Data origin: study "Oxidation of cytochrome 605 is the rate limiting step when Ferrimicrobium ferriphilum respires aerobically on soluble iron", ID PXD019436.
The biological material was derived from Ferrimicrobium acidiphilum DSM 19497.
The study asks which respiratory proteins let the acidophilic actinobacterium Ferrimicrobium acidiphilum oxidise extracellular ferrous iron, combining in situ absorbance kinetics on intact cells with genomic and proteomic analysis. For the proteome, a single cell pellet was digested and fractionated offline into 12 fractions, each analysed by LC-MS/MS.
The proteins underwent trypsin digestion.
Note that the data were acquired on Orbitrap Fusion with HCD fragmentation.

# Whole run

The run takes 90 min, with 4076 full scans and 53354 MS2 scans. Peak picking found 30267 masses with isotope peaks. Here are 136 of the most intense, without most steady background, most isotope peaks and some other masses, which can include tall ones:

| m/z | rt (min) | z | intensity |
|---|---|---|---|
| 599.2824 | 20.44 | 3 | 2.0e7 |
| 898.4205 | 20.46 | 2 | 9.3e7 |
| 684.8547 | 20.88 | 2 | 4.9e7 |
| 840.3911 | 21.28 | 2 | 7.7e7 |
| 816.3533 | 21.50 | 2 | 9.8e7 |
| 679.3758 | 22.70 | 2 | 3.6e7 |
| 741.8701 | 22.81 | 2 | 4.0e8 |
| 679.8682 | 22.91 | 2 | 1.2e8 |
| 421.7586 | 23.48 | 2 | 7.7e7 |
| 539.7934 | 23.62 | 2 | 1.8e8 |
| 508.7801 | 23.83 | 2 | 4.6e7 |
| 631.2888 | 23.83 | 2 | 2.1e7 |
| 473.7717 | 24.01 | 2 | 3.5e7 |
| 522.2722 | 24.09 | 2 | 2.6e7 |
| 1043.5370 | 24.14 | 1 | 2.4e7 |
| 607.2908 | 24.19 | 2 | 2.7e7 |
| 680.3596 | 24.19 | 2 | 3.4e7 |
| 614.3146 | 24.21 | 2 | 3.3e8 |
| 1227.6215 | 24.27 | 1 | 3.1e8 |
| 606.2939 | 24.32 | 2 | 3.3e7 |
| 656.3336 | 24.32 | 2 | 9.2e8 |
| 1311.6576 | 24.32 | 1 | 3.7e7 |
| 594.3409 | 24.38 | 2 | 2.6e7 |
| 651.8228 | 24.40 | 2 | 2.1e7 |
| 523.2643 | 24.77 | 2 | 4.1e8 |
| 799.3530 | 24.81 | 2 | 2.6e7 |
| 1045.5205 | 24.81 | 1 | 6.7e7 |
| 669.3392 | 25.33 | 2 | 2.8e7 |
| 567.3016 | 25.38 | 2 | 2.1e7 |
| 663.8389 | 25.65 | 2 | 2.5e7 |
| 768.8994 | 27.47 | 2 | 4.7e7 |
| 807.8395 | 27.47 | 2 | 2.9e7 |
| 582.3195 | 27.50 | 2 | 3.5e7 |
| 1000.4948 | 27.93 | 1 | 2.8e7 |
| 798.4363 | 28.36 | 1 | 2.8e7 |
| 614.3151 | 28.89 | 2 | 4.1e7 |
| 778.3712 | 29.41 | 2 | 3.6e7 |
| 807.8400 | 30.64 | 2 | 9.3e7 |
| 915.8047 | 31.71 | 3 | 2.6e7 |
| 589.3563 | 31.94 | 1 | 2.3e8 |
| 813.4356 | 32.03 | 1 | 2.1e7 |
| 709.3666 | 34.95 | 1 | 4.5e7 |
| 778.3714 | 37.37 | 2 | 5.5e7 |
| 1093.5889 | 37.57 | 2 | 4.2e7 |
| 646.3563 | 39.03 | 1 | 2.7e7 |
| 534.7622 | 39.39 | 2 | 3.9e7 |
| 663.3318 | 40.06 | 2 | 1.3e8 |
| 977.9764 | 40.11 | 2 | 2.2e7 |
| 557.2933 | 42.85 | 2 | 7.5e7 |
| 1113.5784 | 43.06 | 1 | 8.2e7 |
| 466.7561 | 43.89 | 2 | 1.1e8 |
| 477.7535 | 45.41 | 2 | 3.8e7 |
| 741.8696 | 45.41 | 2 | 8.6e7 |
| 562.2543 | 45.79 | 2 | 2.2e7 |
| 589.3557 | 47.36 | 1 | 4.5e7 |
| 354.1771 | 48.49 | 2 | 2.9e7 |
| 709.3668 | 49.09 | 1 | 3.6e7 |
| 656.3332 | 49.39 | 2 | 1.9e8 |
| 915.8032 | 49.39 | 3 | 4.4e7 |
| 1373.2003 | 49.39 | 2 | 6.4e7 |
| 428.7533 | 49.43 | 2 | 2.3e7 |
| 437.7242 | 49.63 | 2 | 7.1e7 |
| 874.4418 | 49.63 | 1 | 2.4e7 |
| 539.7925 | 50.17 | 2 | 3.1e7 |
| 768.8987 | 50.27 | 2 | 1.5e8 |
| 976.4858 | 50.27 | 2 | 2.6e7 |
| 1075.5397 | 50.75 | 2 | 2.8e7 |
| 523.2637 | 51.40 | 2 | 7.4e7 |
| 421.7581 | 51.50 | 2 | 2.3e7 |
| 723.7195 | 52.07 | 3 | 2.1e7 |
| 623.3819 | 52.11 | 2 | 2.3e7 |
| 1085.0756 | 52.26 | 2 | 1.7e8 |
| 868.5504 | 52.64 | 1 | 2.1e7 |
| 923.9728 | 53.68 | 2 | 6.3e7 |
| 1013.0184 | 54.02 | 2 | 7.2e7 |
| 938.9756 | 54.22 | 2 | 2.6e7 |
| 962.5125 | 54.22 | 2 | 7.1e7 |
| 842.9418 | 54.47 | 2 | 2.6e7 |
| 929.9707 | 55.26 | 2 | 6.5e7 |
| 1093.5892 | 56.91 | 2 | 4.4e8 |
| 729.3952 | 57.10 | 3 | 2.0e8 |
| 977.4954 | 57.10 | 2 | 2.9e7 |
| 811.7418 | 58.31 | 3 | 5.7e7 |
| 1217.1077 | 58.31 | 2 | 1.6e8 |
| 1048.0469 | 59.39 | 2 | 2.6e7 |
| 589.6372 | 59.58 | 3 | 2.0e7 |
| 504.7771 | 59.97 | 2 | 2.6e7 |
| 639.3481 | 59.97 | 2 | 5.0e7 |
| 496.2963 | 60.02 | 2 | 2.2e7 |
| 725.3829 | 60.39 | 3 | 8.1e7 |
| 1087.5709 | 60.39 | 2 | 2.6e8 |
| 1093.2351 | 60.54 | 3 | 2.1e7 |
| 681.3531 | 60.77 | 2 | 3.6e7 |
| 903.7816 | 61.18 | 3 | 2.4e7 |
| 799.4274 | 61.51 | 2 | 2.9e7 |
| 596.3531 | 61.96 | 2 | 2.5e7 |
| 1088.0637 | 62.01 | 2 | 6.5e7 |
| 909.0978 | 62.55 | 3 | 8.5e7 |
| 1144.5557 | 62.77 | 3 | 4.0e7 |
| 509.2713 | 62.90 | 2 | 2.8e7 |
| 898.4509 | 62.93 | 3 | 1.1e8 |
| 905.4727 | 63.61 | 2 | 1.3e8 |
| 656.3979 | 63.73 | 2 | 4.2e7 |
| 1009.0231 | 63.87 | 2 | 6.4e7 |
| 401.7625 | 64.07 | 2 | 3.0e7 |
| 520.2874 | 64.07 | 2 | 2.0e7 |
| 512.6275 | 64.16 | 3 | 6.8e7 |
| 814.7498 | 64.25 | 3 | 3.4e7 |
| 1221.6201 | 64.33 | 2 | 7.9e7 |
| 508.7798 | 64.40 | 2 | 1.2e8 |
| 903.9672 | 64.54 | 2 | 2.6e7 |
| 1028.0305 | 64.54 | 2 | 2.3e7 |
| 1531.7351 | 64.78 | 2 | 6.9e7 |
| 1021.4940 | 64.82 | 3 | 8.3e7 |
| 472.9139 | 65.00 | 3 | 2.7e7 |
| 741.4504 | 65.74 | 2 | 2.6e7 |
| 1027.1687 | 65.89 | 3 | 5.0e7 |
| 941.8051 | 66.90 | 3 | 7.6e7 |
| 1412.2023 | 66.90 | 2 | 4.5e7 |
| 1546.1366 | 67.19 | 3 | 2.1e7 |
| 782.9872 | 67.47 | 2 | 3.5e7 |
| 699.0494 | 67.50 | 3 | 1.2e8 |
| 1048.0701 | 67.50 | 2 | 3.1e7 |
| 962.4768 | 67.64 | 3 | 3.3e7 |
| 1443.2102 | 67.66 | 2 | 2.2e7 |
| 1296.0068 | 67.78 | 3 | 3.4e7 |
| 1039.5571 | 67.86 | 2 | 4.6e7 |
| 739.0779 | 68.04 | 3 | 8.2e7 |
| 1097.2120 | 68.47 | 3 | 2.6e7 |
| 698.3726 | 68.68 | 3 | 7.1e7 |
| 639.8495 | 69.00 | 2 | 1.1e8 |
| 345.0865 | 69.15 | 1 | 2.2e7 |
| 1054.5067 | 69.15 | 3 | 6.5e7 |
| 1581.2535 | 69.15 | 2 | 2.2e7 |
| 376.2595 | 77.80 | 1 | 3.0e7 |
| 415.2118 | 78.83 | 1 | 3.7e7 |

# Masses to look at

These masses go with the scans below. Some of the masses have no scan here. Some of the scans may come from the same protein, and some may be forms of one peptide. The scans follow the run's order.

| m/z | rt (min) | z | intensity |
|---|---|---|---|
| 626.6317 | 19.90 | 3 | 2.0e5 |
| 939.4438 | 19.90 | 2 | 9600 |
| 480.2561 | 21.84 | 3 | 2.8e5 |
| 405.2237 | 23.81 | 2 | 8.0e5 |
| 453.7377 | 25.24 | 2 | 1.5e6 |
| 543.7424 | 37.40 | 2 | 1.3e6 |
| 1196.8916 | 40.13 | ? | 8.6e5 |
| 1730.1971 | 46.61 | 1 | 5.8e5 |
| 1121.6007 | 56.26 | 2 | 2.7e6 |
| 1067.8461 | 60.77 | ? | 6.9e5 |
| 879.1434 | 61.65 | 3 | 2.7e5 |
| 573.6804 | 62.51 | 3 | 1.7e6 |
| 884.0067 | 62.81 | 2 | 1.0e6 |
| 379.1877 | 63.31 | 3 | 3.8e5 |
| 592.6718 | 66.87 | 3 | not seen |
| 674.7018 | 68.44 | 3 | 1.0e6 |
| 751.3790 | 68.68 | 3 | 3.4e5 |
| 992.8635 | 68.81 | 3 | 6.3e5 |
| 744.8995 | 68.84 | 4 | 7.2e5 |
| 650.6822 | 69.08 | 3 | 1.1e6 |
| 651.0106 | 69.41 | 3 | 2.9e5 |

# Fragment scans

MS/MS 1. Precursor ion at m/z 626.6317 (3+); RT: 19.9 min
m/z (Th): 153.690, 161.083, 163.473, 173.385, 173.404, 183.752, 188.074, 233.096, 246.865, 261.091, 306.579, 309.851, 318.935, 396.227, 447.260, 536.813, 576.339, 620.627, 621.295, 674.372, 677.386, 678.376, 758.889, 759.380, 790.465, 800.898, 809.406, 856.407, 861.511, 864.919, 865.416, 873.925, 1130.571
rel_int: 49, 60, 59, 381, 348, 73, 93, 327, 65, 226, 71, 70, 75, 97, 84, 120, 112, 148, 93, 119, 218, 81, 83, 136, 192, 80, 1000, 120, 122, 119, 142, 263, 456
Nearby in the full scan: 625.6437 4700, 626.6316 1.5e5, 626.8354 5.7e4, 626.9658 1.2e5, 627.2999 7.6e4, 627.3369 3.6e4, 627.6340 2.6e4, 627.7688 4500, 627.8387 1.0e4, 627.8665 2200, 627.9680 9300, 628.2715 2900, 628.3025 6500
Matched peaks: y4 447.260, y10 1130.571, y13(2+) 758.889, y14(2+) 809.406, y15(2+) 873.925, b2 261.091, y14-NH3(2+) 800.898, y15-H2O(2+) 864.919, y15-NH3(2+) 865.416, a2 233.096, precursor-H2O(3+) 620.627
Candidate: METEEKPTEENLTQAK, probable
Protein: ATP synthase subunit beta (atpD1, A0A0D8FYN2)

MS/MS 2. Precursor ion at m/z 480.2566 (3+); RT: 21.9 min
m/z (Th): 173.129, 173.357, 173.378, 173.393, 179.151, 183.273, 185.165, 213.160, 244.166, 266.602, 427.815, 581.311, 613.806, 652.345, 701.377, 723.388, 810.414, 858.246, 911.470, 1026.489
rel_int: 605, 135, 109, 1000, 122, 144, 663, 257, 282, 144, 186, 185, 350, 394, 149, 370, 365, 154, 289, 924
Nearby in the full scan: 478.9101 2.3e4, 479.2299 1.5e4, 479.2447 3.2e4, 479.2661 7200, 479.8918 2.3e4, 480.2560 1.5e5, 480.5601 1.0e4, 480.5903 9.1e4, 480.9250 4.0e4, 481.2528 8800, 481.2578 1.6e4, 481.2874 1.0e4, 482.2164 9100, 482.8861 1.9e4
Matched peaks: y2 244.166, y5 581.311, y6 652.345, y7 723.388, y8 810.414, y9 911.470, y10 1026.489, y12(2+) 613.806, b2 213.160, a2 185.165
Candidate: IVSIDTSAAEAHPK, secure
Protein: Carbon monoxide dehydrogenase large chain (cutL2, A0A0D8FV27)

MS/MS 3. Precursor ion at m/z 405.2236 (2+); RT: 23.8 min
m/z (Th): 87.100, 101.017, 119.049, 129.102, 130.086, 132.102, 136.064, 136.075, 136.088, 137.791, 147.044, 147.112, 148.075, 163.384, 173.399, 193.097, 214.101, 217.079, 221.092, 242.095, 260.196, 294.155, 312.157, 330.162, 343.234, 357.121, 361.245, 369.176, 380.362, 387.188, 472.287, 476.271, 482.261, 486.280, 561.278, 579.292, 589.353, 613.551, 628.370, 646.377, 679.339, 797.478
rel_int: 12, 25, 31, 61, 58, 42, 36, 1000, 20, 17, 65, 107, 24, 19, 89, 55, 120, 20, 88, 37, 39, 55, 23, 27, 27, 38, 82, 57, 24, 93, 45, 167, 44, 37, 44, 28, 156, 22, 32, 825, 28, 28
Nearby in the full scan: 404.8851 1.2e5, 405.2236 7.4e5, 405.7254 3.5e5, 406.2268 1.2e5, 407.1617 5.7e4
Matched peaks: y1 147.112, y2 260.196, y3 361.245, y4 476.271, y5 589.353, y6 646.377, b2 221.092, y1-H2O 129.102, y1-NH3 130.086, y3-H2O 343.234, y6-H2O 628.370, a2 193.097, int. GIDT 387.188, immonium Y 136.075
Candidate: YGIDTIK, secure
Protein: Molybdopterin synthase catalytic subunit 1 (moaE1, A0A0D8FUN6)

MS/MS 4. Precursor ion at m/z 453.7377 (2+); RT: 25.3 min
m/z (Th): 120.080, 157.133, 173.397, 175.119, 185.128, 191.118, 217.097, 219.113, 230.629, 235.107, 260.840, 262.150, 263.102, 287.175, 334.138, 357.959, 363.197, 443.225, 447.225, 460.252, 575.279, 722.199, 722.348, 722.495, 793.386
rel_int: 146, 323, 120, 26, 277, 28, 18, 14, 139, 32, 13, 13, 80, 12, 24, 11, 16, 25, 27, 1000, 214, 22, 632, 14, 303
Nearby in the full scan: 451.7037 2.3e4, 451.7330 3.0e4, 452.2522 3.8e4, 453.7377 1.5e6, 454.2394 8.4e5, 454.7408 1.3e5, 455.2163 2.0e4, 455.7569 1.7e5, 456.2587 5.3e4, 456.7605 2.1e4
Matched peaks: y1 175.119, y2 262.150, y3 363.197, y4 460.252, y4(2+) 230.629, y5 575.279, y6 722.348, y7 793.386, b2 185.128, b4 447.225, y4-NH3 443.225, a2 157.133, int. AF-CO 191.118, int. AF 219.113, int. FD-CO 235.107, int. FD 263.102, int. AFD 334.138, immonium F 120.080
Candidate: LAFDPTSR, secure
Protein: ABC-2 family transporter protein (FEAC_12820, A0A0D8FXF6)

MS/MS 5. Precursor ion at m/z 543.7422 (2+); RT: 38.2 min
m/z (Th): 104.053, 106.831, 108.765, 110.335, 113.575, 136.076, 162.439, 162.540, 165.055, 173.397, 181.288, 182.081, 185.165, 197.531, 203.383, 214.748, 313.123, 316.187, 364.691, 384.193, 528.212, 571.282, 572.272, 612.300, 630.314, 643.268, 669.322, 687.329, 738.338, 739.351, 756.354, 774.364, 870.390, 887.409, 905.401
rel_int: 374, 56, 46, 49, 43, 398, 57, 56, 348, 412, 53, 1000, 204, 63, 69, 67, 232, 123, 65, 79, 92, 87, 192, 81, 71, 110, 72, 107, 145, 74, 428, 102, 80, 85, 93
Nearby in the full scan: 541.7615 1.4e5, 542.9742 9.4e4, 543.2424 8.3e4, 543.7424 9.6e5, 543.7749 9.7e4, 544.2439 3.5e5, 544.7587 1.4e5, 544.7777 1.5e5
Matched peaks: y6 643.268, y7 756.354, y8 870.390, y7-H2O 738.338, immonium M 104.053
Candidate: SENLMSTSFA, uncertain
Protein: Carbon monoxide dehydrogenase large chain (cutL2, A0A0D8FV27), if the peptide is right

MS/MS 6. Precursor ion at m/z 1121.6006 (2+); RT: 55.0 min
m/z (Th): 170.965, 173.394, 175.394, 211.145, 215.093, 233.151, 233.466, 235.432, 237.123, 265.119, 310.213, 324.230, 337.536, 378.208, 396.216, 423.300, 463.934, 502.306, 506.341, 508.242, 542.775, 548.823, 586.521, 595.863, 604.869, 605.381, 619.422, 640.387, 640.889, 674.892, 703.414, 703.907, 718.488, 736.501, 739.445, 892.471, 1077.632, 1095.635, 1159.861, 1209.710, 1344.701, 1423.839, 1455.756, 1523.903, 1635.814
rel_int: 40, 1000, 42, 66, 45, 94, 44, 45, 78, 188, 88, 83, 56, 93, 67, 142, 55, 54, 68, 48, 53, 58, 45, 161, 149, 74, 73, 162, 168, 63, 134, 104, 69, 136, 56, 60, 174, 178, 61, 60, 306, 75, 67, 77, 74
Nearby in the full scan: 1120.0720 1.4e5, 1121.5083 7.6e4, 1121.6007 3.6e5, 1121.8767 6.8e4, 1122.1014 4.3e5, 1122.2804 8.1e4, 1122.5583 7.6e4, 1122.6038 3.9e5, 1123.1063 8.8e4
Matched peaks: no assignments
Candidate: no confident match

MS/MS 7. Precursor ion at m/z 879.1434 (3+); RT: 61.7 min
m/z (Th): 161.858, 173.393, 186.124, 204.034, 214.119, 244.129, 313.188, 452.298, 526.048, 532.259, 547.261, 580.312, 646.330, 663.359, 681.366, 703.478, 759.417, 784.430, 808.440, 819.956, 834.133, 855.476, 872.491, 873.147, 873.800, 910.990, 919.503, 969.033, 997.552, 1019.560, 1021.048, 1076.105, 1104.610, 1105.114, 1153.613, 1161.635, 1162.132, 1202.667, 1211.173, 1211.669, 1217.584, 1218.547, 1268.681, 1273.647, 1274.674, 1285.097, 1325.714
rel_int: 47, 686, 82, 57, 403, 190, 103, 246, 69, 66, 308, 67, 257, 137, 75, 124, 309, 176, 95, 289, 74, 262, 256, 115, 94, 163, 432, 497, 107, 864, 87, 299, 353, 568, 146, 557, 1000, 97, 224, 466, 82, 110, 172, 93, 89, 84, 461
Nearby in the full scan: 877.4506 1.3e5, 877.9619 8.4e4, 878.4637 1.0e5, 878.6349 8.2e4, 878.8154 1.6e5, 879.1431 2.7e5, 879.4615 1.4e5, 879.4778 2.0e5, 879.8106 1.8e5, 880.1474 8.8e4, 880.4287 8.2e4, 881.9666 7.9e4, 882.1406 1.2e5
Matched peaks: no assignments
Candidate: none found
Several fragments fit a peptide of similar m/z: VNVNGLTVQAAGGKPENILLVGNNSR (3+, m/z 878.82): b2 214.119, b3 313.188, y5 547.261, y6 646.330, y8 872.491, y12 1325.714

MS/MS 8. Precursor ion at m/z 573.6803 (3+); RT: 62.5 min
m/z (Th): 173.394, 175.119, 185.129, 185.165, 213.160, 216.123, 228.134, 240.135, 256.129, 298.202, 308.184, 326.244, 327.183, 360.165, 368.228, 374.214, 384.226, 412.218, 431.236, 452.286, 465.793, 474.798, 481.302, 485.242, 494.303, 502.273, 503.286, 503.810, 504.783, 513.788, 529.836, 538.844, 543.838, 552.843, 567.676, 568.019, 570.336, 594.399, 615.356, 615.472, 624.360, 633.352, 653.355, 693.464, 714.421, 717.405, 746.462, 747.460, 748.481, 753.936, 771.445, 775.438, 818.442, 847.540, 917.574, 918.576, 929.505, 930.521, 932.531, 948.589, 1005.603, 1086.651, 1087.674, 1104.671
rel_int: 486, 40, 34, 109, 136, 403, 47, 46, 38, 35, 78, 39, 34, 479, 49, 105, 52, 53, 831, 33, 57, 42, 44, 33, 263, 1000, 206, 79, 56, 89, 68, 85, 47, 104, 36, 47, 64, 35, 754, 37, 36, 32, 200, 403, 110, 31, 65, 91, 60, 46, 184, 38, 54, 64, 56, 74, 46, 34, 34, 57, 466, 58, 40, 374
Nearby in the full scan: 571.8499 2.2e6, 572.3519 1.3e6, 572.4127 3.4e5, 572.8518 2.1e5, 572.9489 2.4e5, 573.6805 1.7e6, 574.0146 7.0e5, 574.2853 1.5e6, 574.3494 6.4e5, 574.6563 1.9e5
Matched peaks: y1 175.119, y4 374.214, y5 431.236, y5(2+) 216.123, y6 502.273, y7 615.356, y7(2+) 308.184, y8 714.421, y9 771.445, y12(2+) 513.788, y15(2+) 633.352, y17(2+) 753.936, b2 213.160, b3 326.244, b7 693.464, b9 847.540, b10 948.589, b10(2+) 474.798, b11 1005.603, b12 1104.671, b12(2+) 552.843, y6-NH3 485.242, y12-H2O(2+) 504.783, b10-H2O(2+) 465.793, b11-H2O(2+) 494.303, b12-H2O(2+) 543.838, a2 185.165, precursor-H2O(3+) 567.676, int. IA 185.129, int. PAA 240.135, int. PGT 256.129, int. KPAA 368.228, int. PGTGV 412.218
Candidate: VLLKPAAPGTGVIAGGAAR, secure
Protein: Small ribosomal subunit protein uS5 (rpsE, A0A0D8FXP4)

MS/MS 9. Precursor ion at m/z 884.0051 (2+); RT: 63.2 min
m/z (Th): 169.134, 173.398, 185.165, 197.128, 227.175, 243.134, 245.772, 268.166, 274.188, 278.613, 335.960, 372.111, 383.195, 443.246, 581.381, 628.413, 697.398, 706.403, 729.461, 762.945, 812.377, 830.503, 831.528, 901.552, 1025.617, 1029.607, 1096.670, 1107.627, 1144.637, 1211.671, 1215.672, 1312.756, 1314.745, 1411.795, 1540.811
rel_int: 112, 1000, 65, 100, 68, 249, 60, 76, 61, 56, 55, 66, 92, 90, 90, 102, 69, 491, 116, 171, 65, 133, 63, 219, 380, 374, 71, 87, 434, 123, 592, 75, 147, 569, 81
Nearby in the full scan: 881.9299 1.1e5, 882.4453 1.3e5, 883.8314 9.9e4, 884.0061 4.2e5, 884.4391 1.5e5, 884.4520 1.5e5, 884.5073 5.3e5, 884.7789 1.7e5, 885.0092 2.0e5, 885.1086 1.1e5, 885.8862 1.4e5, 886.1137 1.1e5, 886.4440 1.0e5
Matched peaks: y6 628.413, y7 729.461, y8 830.503, y9 901.552, y11 1029.607, y12 1144.637, y13 1215.672, y14 1314.745, y15 1411.795, y15(2+) 706.403, y16(2+) 762.945, b2 243.134, y15-H2O(2+) 697.398, int. PV-CO 169.134, int. PV 197.128, int. PVA 268.166, int. PVAD 383.195
Candidate: LELPVADGAATTALVLGR, secure
Protein: Daunorubicin/doxorubicin resistance ATP-binding protein DrrA (drrA1, A0A0D8FWB1)

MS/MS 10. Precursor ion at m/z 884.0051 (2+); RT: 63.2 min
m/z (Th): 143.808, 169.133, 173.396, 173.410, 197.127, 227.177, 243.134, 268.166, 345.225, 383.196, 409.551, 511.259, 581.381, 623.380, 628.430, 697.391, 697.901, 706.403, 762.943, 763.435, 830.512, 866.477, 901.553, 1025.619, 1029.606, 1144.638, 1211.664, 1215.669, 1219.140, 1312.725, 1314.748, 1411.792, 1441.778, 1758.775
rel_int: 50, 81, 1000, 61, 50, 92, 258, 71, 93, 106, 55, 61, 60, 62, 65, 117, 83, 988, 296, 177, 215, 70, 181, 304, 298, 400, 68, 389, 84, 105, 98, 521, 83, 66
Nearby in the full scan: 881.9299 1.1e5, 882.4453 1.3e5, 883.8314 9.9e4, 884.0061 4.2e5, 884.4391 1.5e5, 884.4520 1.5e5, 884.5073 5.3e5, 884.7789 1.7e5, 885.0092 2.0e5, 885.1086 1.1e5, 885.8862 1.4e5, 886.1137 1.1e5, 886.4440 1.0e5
Same precursor as scan 9 and at about the same time. Shared peaks include scan 9's y9, y11, y12, y13, y14, y15, y15(2+) and y16(2+).
Matched peaks: y3 345.225, y8 830.512, y9 901.553, y11 1029.606, y12 1144.638, y13 1215.669, y14 1314.748, y15 1411.792, y15(2+) 706.403, y16(2+) 762.943, b2 243.134, b6 623.380, b9 866.477, y15-H2O(2+) 697.391, int. PVA 268.166, int. PVAD 383.196
Candidate: LELPVADGAATTALVLGR, secure
Protein: Daunorubicin/doxorubicin resistance ATP-binding protein DrrA (drrA1, A0A0D8FWB1)
Apparently also in the isolation window: ILVETDAPYLAPVPLR (2+, m/z 884.01): b2 227.177, y5 581.381, y9 1025.619, y12 1312.725, y13 1441.778

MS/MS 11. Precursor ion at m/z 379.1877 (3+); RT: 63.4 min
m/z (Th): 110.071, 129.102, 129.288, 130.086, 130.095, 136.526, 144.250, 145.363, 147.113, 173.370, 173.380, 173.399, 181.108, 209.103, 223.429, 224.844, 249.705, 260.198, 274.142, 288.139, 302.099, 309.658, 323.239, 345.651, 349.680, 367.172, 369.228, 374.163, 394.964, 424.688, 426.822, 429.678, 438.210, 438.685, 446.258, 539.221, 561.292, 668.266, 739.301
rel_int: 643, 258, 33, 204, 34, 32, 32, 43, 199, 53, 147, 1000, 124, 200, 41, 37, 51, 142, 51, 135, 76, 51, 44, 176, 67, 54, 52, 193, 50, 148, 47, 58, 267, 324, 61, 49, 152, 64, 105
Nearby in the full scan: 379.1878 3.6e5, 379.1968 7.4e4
Matched peaks: y1 147.113, y2 260.198, y4 446.258, y5 561.292, y6(2+) 349.680, b2 209.103, b4 367.172, b5 438.210, b6(2+) 288.139, b7(2+) 345.651, b8(2+) 374.163, b9(2+) 438.685, y1-H2O 129.102, y1-NH3 130.086, b9-H2O(2+) 429.678, a2 181.108, int. DGE 302.099, immonium H 110.071
Candidate: HATGAHDGEIK, secure
Protein: Uncharacterized protein (FEAC_07620, A0A0D8FVL6)

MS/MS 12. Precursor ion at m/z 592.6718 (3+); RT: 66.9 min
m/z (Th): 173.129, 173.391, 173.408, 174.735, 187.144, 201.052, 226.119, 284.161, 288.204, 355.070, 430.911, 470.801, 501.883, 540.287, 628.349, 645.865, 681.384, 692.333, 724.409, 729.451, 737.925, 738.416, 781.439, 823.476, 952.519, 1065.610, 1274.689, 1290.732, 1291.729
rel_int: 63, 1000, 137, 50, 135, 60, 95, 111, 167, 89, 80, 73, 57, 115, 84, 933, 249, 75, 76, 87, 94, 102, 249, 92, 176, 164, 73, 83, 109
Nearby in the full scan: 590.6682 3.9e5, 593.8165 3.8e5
Matched peaks: y2 288.204, y4 540.287, y6 724.409, y7 823.476, y8 952.519, y9 1065.610, y11 1290.732, y11(2+) 645.865, y12(2+) 681.384, y13(2+) 737.925, y14(2+) 781.439, b3-H2O 284.161, a2 187.144, int. PQ 226.119, y11 iso1 1291.729
Candidate: LTSLAPQIEVALHDLR, secure
Protein: DNA repair protein RecN (recN, A0A0D8FYB3)

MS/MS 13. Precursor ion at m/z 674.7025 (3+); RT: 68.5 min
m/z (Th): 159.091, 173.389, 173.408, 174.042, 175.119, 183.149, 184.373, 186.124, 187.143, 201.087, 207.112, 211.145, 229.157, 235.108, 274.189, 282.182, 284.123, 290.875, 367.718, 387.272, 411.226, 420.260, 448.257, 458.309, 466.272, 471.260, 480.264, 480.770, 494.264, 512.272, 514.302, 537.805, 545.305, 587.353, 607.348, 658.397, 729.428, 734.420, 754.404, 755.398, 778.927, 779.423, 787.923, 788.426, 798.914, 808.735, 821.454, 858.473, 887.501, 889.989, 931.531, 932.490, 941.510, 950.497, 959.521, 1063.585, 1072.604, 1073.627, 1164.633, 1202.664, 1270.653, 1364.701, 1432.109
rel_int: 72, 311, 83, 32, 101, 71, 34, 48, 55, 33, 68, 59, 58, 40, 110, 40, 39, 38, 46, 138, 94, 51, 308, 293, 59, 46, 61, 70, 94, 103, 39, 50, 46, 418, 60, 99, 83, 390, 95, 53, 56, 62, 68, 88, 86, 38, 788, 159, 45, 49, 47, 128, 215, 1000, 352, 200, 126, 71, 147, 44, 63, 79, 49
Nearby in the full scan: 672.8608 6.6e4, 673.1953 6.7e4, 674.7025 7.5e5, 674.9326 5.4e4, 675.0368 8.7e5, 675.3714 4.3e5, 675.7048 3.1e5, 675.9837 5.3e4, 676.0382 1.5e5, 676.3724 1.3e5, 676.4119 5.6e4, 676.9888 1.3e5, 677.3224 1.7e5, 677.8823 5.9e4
Matched peaks: y1 175.119, y2 274.189, y3 387.272, y4 458.309, y5 587.353, y6 734.420, y6(2+) 367.718, y7 821.454, y7(2+) 411.226, y8 950.497, y9 1063.585, y10 1164.633, y12 1364.701, y14(2+) 787.923, b2 186.124, b4 448.257, b5 545.305, b6 658.397, b7 729.428, b8 858.473, b9 959.521, b9(2+) 480.264, b10 1072.604, y8-H2O 932.490, y14-H2O(2+) 778.927, y14-NH3(2+) 779.423, b9-H2O 941.510, b9-H2O(2+) 471.260, b12-H2O 1270.653, a4 420.260, a9 931.531, int. PI-CO 183.149, int. AE 201.087, int. SF-CO 207.112, int. PI 211.145, int. SF 235.108, int. PIA 282.182, int. PIAET 512.272, b9(2+) iso1 480.770, y14(2+) iso1 788.426
Candidate: GKYVPIAETIESFEAIVR, secure
Protein: ATP synthase subunit beta (atpD1, A0A0D8FYN2)

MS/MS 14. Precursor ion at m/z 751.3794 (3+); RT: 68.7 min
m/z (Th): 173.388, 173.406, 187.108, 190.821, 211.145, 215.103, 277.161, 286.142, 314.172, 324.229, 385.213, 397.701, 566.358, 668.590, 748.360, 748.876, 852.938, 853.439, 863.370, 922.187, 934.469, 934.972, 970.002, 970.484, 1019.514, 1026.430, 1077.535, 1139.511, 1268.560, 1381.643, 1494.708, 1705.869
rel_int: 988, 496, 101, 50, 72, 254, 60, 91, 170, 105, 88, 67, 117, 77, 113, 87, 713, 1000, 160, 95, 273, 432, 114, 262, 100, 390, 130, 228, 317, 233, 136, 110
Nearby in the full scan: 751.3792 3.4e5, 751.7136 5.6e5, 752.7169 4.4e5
Matched peaks: y7 863.370, y8 1026.430, y9 1139.511, y10 1268.560, y11 1381.643, y14(2+) 852.938, y15(2+) 934.469, y17(2+) 1019.514, b2 215.103, b3 314.172, b4 385.213, a2 187.108, int. PL 211.145, int. DVA 286.142, int. PLL 324.229, int. PLLLE 566.358, y14(2+) iso1 853.439, y15(2+) iso1 934.972
Candidate: VDVAYPLLLELYDDYASHR, secure
Protein: DUF262 domain-containing protein (FEAC_28740, A0A0D8FQI6)

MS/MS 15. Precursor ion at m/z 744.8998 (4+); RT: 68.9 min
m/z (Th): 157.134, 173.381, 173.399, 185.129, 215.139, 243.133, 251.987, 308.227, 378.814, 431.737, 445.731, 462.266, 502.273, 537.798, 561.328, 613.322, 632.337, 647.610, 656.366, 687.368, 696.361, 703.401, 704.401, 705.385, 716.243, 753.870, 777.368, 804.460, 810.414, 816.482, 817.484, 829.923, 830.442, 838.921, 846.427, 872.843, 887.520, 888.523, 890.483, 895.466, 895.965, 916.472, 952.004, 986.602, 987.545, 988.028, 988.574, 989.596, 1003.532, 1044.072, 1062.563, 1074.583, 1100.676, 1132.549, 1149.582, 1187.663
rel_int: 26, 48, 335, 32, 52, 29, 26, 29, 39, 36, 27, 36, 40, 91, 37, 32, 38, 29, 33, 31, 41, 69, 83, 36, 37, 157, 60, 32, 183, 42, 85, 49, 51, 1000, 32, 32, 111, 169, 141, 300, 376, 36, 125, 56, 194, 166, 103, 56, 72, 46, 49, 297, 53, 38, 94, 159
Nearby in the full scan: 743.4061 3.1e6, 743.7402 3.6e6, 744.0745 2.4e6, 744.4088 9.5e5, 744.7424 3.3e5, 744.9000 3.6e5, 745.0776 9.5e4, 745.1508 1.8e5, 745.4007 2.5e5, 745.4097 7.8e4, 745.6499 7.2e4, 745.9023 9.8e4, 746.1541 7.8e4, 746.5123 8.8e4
Matched peaks: y4 462.266, y5 561.328, y7 804.460, y9 1062.563, y10 1149.582, y12(2+) 696.361, y13(2+) 753.870, y14(2+) 810.414, y15(2+) 838.921, y16(2+) 895.466, y17(2+) 952.004, y19(2+) 1044.072, b6 777.368, b7(2+) 445.731, b8 1003.532, b8(2+) 502.273, b9 1074.583, b9(2+) 537.798, b10 1187.663, y8-NH3 916.472, y10-NH3 1132.549, y15-H2O(2+) 829.923, int. IA-CO 157.134, int. IA 185.129, int. EL-CO 215.139, int. EL 243.133, y16(2+) iso1 895.965
Candidate: YKELQDIIAILGLDELSEEDKVTVSR, secure
Protein: ATP synthase subunit beta (atpD1, A0A0D8FYN2)

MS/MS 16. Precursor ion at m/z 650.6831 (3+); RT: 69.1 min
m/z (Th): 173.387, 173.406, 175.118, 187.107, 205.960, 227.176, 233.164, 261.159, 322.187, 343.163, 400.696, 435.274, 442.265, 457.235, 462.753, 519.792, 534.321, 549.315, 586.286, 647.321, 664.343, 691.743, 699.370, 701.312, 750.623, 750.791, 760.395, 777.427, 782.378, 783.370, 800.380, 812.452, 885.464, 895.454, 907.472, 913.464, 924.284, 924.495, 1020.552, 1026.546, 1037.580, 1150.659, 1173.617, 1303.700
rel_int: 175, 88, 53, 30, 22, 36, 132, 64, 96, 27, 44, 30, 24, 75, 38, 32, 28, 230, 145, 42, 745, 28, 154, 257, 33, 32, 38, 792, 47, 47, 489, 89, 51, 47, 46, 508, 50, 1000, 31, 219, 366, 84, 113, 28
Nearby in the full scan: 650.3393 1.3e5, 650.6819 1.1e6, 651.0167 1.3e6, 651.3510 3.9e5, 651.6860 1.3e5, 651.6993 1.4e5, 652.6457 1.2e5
Matched peaks: y1 175.118, y2 322.187, y3 435.274, y4 549.315, y5 664.343, y6 777.427, y7 924.495, y7(2+) 462.753, y8 1037.580, y9 1150.659, b5 586.286, b6 701.312, b7 800.380, b7(2+) 400.696, b8 913.464, b8(2+) 457.235, b9 1026.546, b10 1173.617, y5-NH3 647.321, y6-NH3 760.395, y7-NH3 907.472, y8-NH3 1020.552, b7-H2O 782.378, b8-H2O 895.454, a2 187.107, a8 885.464, int. LL 227.176, int. LF-CO 233.164, int. LF 261.159, int. QDV 343.163
Candidate: DVKDQDVLLFIDNIFR, secure
Protein: ATP synthase subunit beta (atpD1, A0A0D8FYN2)

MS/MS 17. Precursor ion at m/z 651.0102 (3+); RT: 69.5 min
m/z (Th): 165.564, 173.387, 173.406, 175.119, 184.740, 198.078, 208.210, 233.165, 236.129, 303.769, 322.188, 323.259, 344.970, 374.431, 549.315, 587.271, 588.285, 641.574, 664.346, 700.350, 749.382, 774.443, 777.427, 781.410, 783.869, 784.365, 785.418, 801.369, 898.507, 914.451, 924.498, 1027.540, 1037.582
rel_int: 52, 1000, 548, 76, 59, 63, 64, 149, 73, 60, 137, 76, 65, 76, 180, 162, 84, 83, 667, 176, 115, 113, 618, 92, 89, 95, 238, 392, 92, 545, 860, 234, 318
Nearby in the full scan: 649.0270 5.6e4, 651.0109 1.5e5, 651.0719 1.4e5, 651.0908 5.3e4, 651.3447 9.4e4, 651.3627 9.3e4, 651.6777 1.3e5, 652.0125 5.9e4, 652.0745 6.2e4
Against scan 16, the neutral mass is about 0.98 Da heavier. Shared peaks include scan 16's y1, y2, y4, y5, y6, y7 and y8. Moved by the same mass: scan 16's b5 to 587.271, b7 to 801.369, b8 to 914.451, b9 to 1027.540.
Matched peaks: y1 175.119, y2 322.188, y4 549.315, y5 664.346, y6 777.427, y7 924.498, y8 1037.582, b5 587.271, b7 801.369, b8 914.451, b9 1027.540
Candidate: DVKDQ(deam)DVLLFIDNIFR, probable
Protein: ATP synthase subunit beta (atpD1, A0A0D8FYN2)

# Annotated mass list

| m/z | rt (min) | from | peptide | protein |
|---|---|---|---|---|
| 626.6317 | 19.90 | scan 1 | METEEKPTEENLTQAK | atpD1 |
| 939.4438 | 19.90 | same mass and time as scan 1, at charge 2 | METEEKPTEENLTQAK | atpD1 |
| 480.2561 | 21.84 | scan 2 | IVSIDTSAAEAHPK | cutL2 |
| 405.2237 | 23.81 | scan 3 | YGIDTIK | moaE1 |
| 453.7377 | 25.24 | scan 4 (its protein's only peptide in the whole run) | LAFDPTSR | ABC-2 family transporter protein (A0A0D8FXF6) (rests on one peptide) |
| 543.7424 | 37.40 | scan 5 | SENLMSTSFA (uncertain) | cutL2, if the peptide is right |
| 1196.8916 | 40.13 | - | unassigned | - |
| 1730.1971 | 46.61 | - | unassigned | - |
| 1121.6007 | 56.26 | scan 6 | unassigned | - |
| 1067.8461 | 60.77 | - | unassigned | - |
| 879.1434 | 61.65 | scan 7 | unassigned | - |
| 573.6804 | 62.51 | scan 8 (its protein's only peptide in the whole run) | VLLKPAAPGTGVIAGGAAR | rpsE (rests on one peptide) |
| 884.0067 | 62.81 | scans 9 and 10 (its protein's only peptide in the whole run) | LELPVADGAATTALVLGR | drrA1 (rests on one peptide) |
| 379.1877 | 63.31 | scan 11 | HATGAHDGEIK | Uncharacterized protein (A0A0D8FVL6) |
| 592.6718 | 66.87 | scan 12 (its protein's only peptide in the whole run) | LTSLAPQIEVALHDLR | recN (rests on one peptide) |
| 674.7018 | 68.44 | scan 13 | GKYVPIAETIESFEAIVR | atpD1 |
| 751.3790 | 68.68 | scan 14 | VDVAYPLLLELYDDYASHR | DUF262 domain-containing protein (A0A0D8FQI6) |
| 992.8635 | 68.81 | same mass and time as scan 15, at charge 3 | YKELQDIIAILGLDELSEEDKVTVSR | atpD1 |
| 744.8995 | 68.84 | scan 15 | YKELQDIIAILGLDELSEEDKVTVSR | atpD1 |
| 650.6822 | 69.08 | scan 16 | DVKDQDVLLFIDNIFR | atpD1 |
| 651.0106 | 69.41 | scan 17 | DVKDQ(deam)DVLLFIDNIFR | atpD1 |

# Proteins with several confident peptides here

- Scans 1, 13, 15, 16 and 17: 4 peptides of ATP synthase subunit beta (atpD1, A0A0D8FYN2). These scans cover residues 1-16, 252-267, 388-413 and 436-453 of its 482 residues.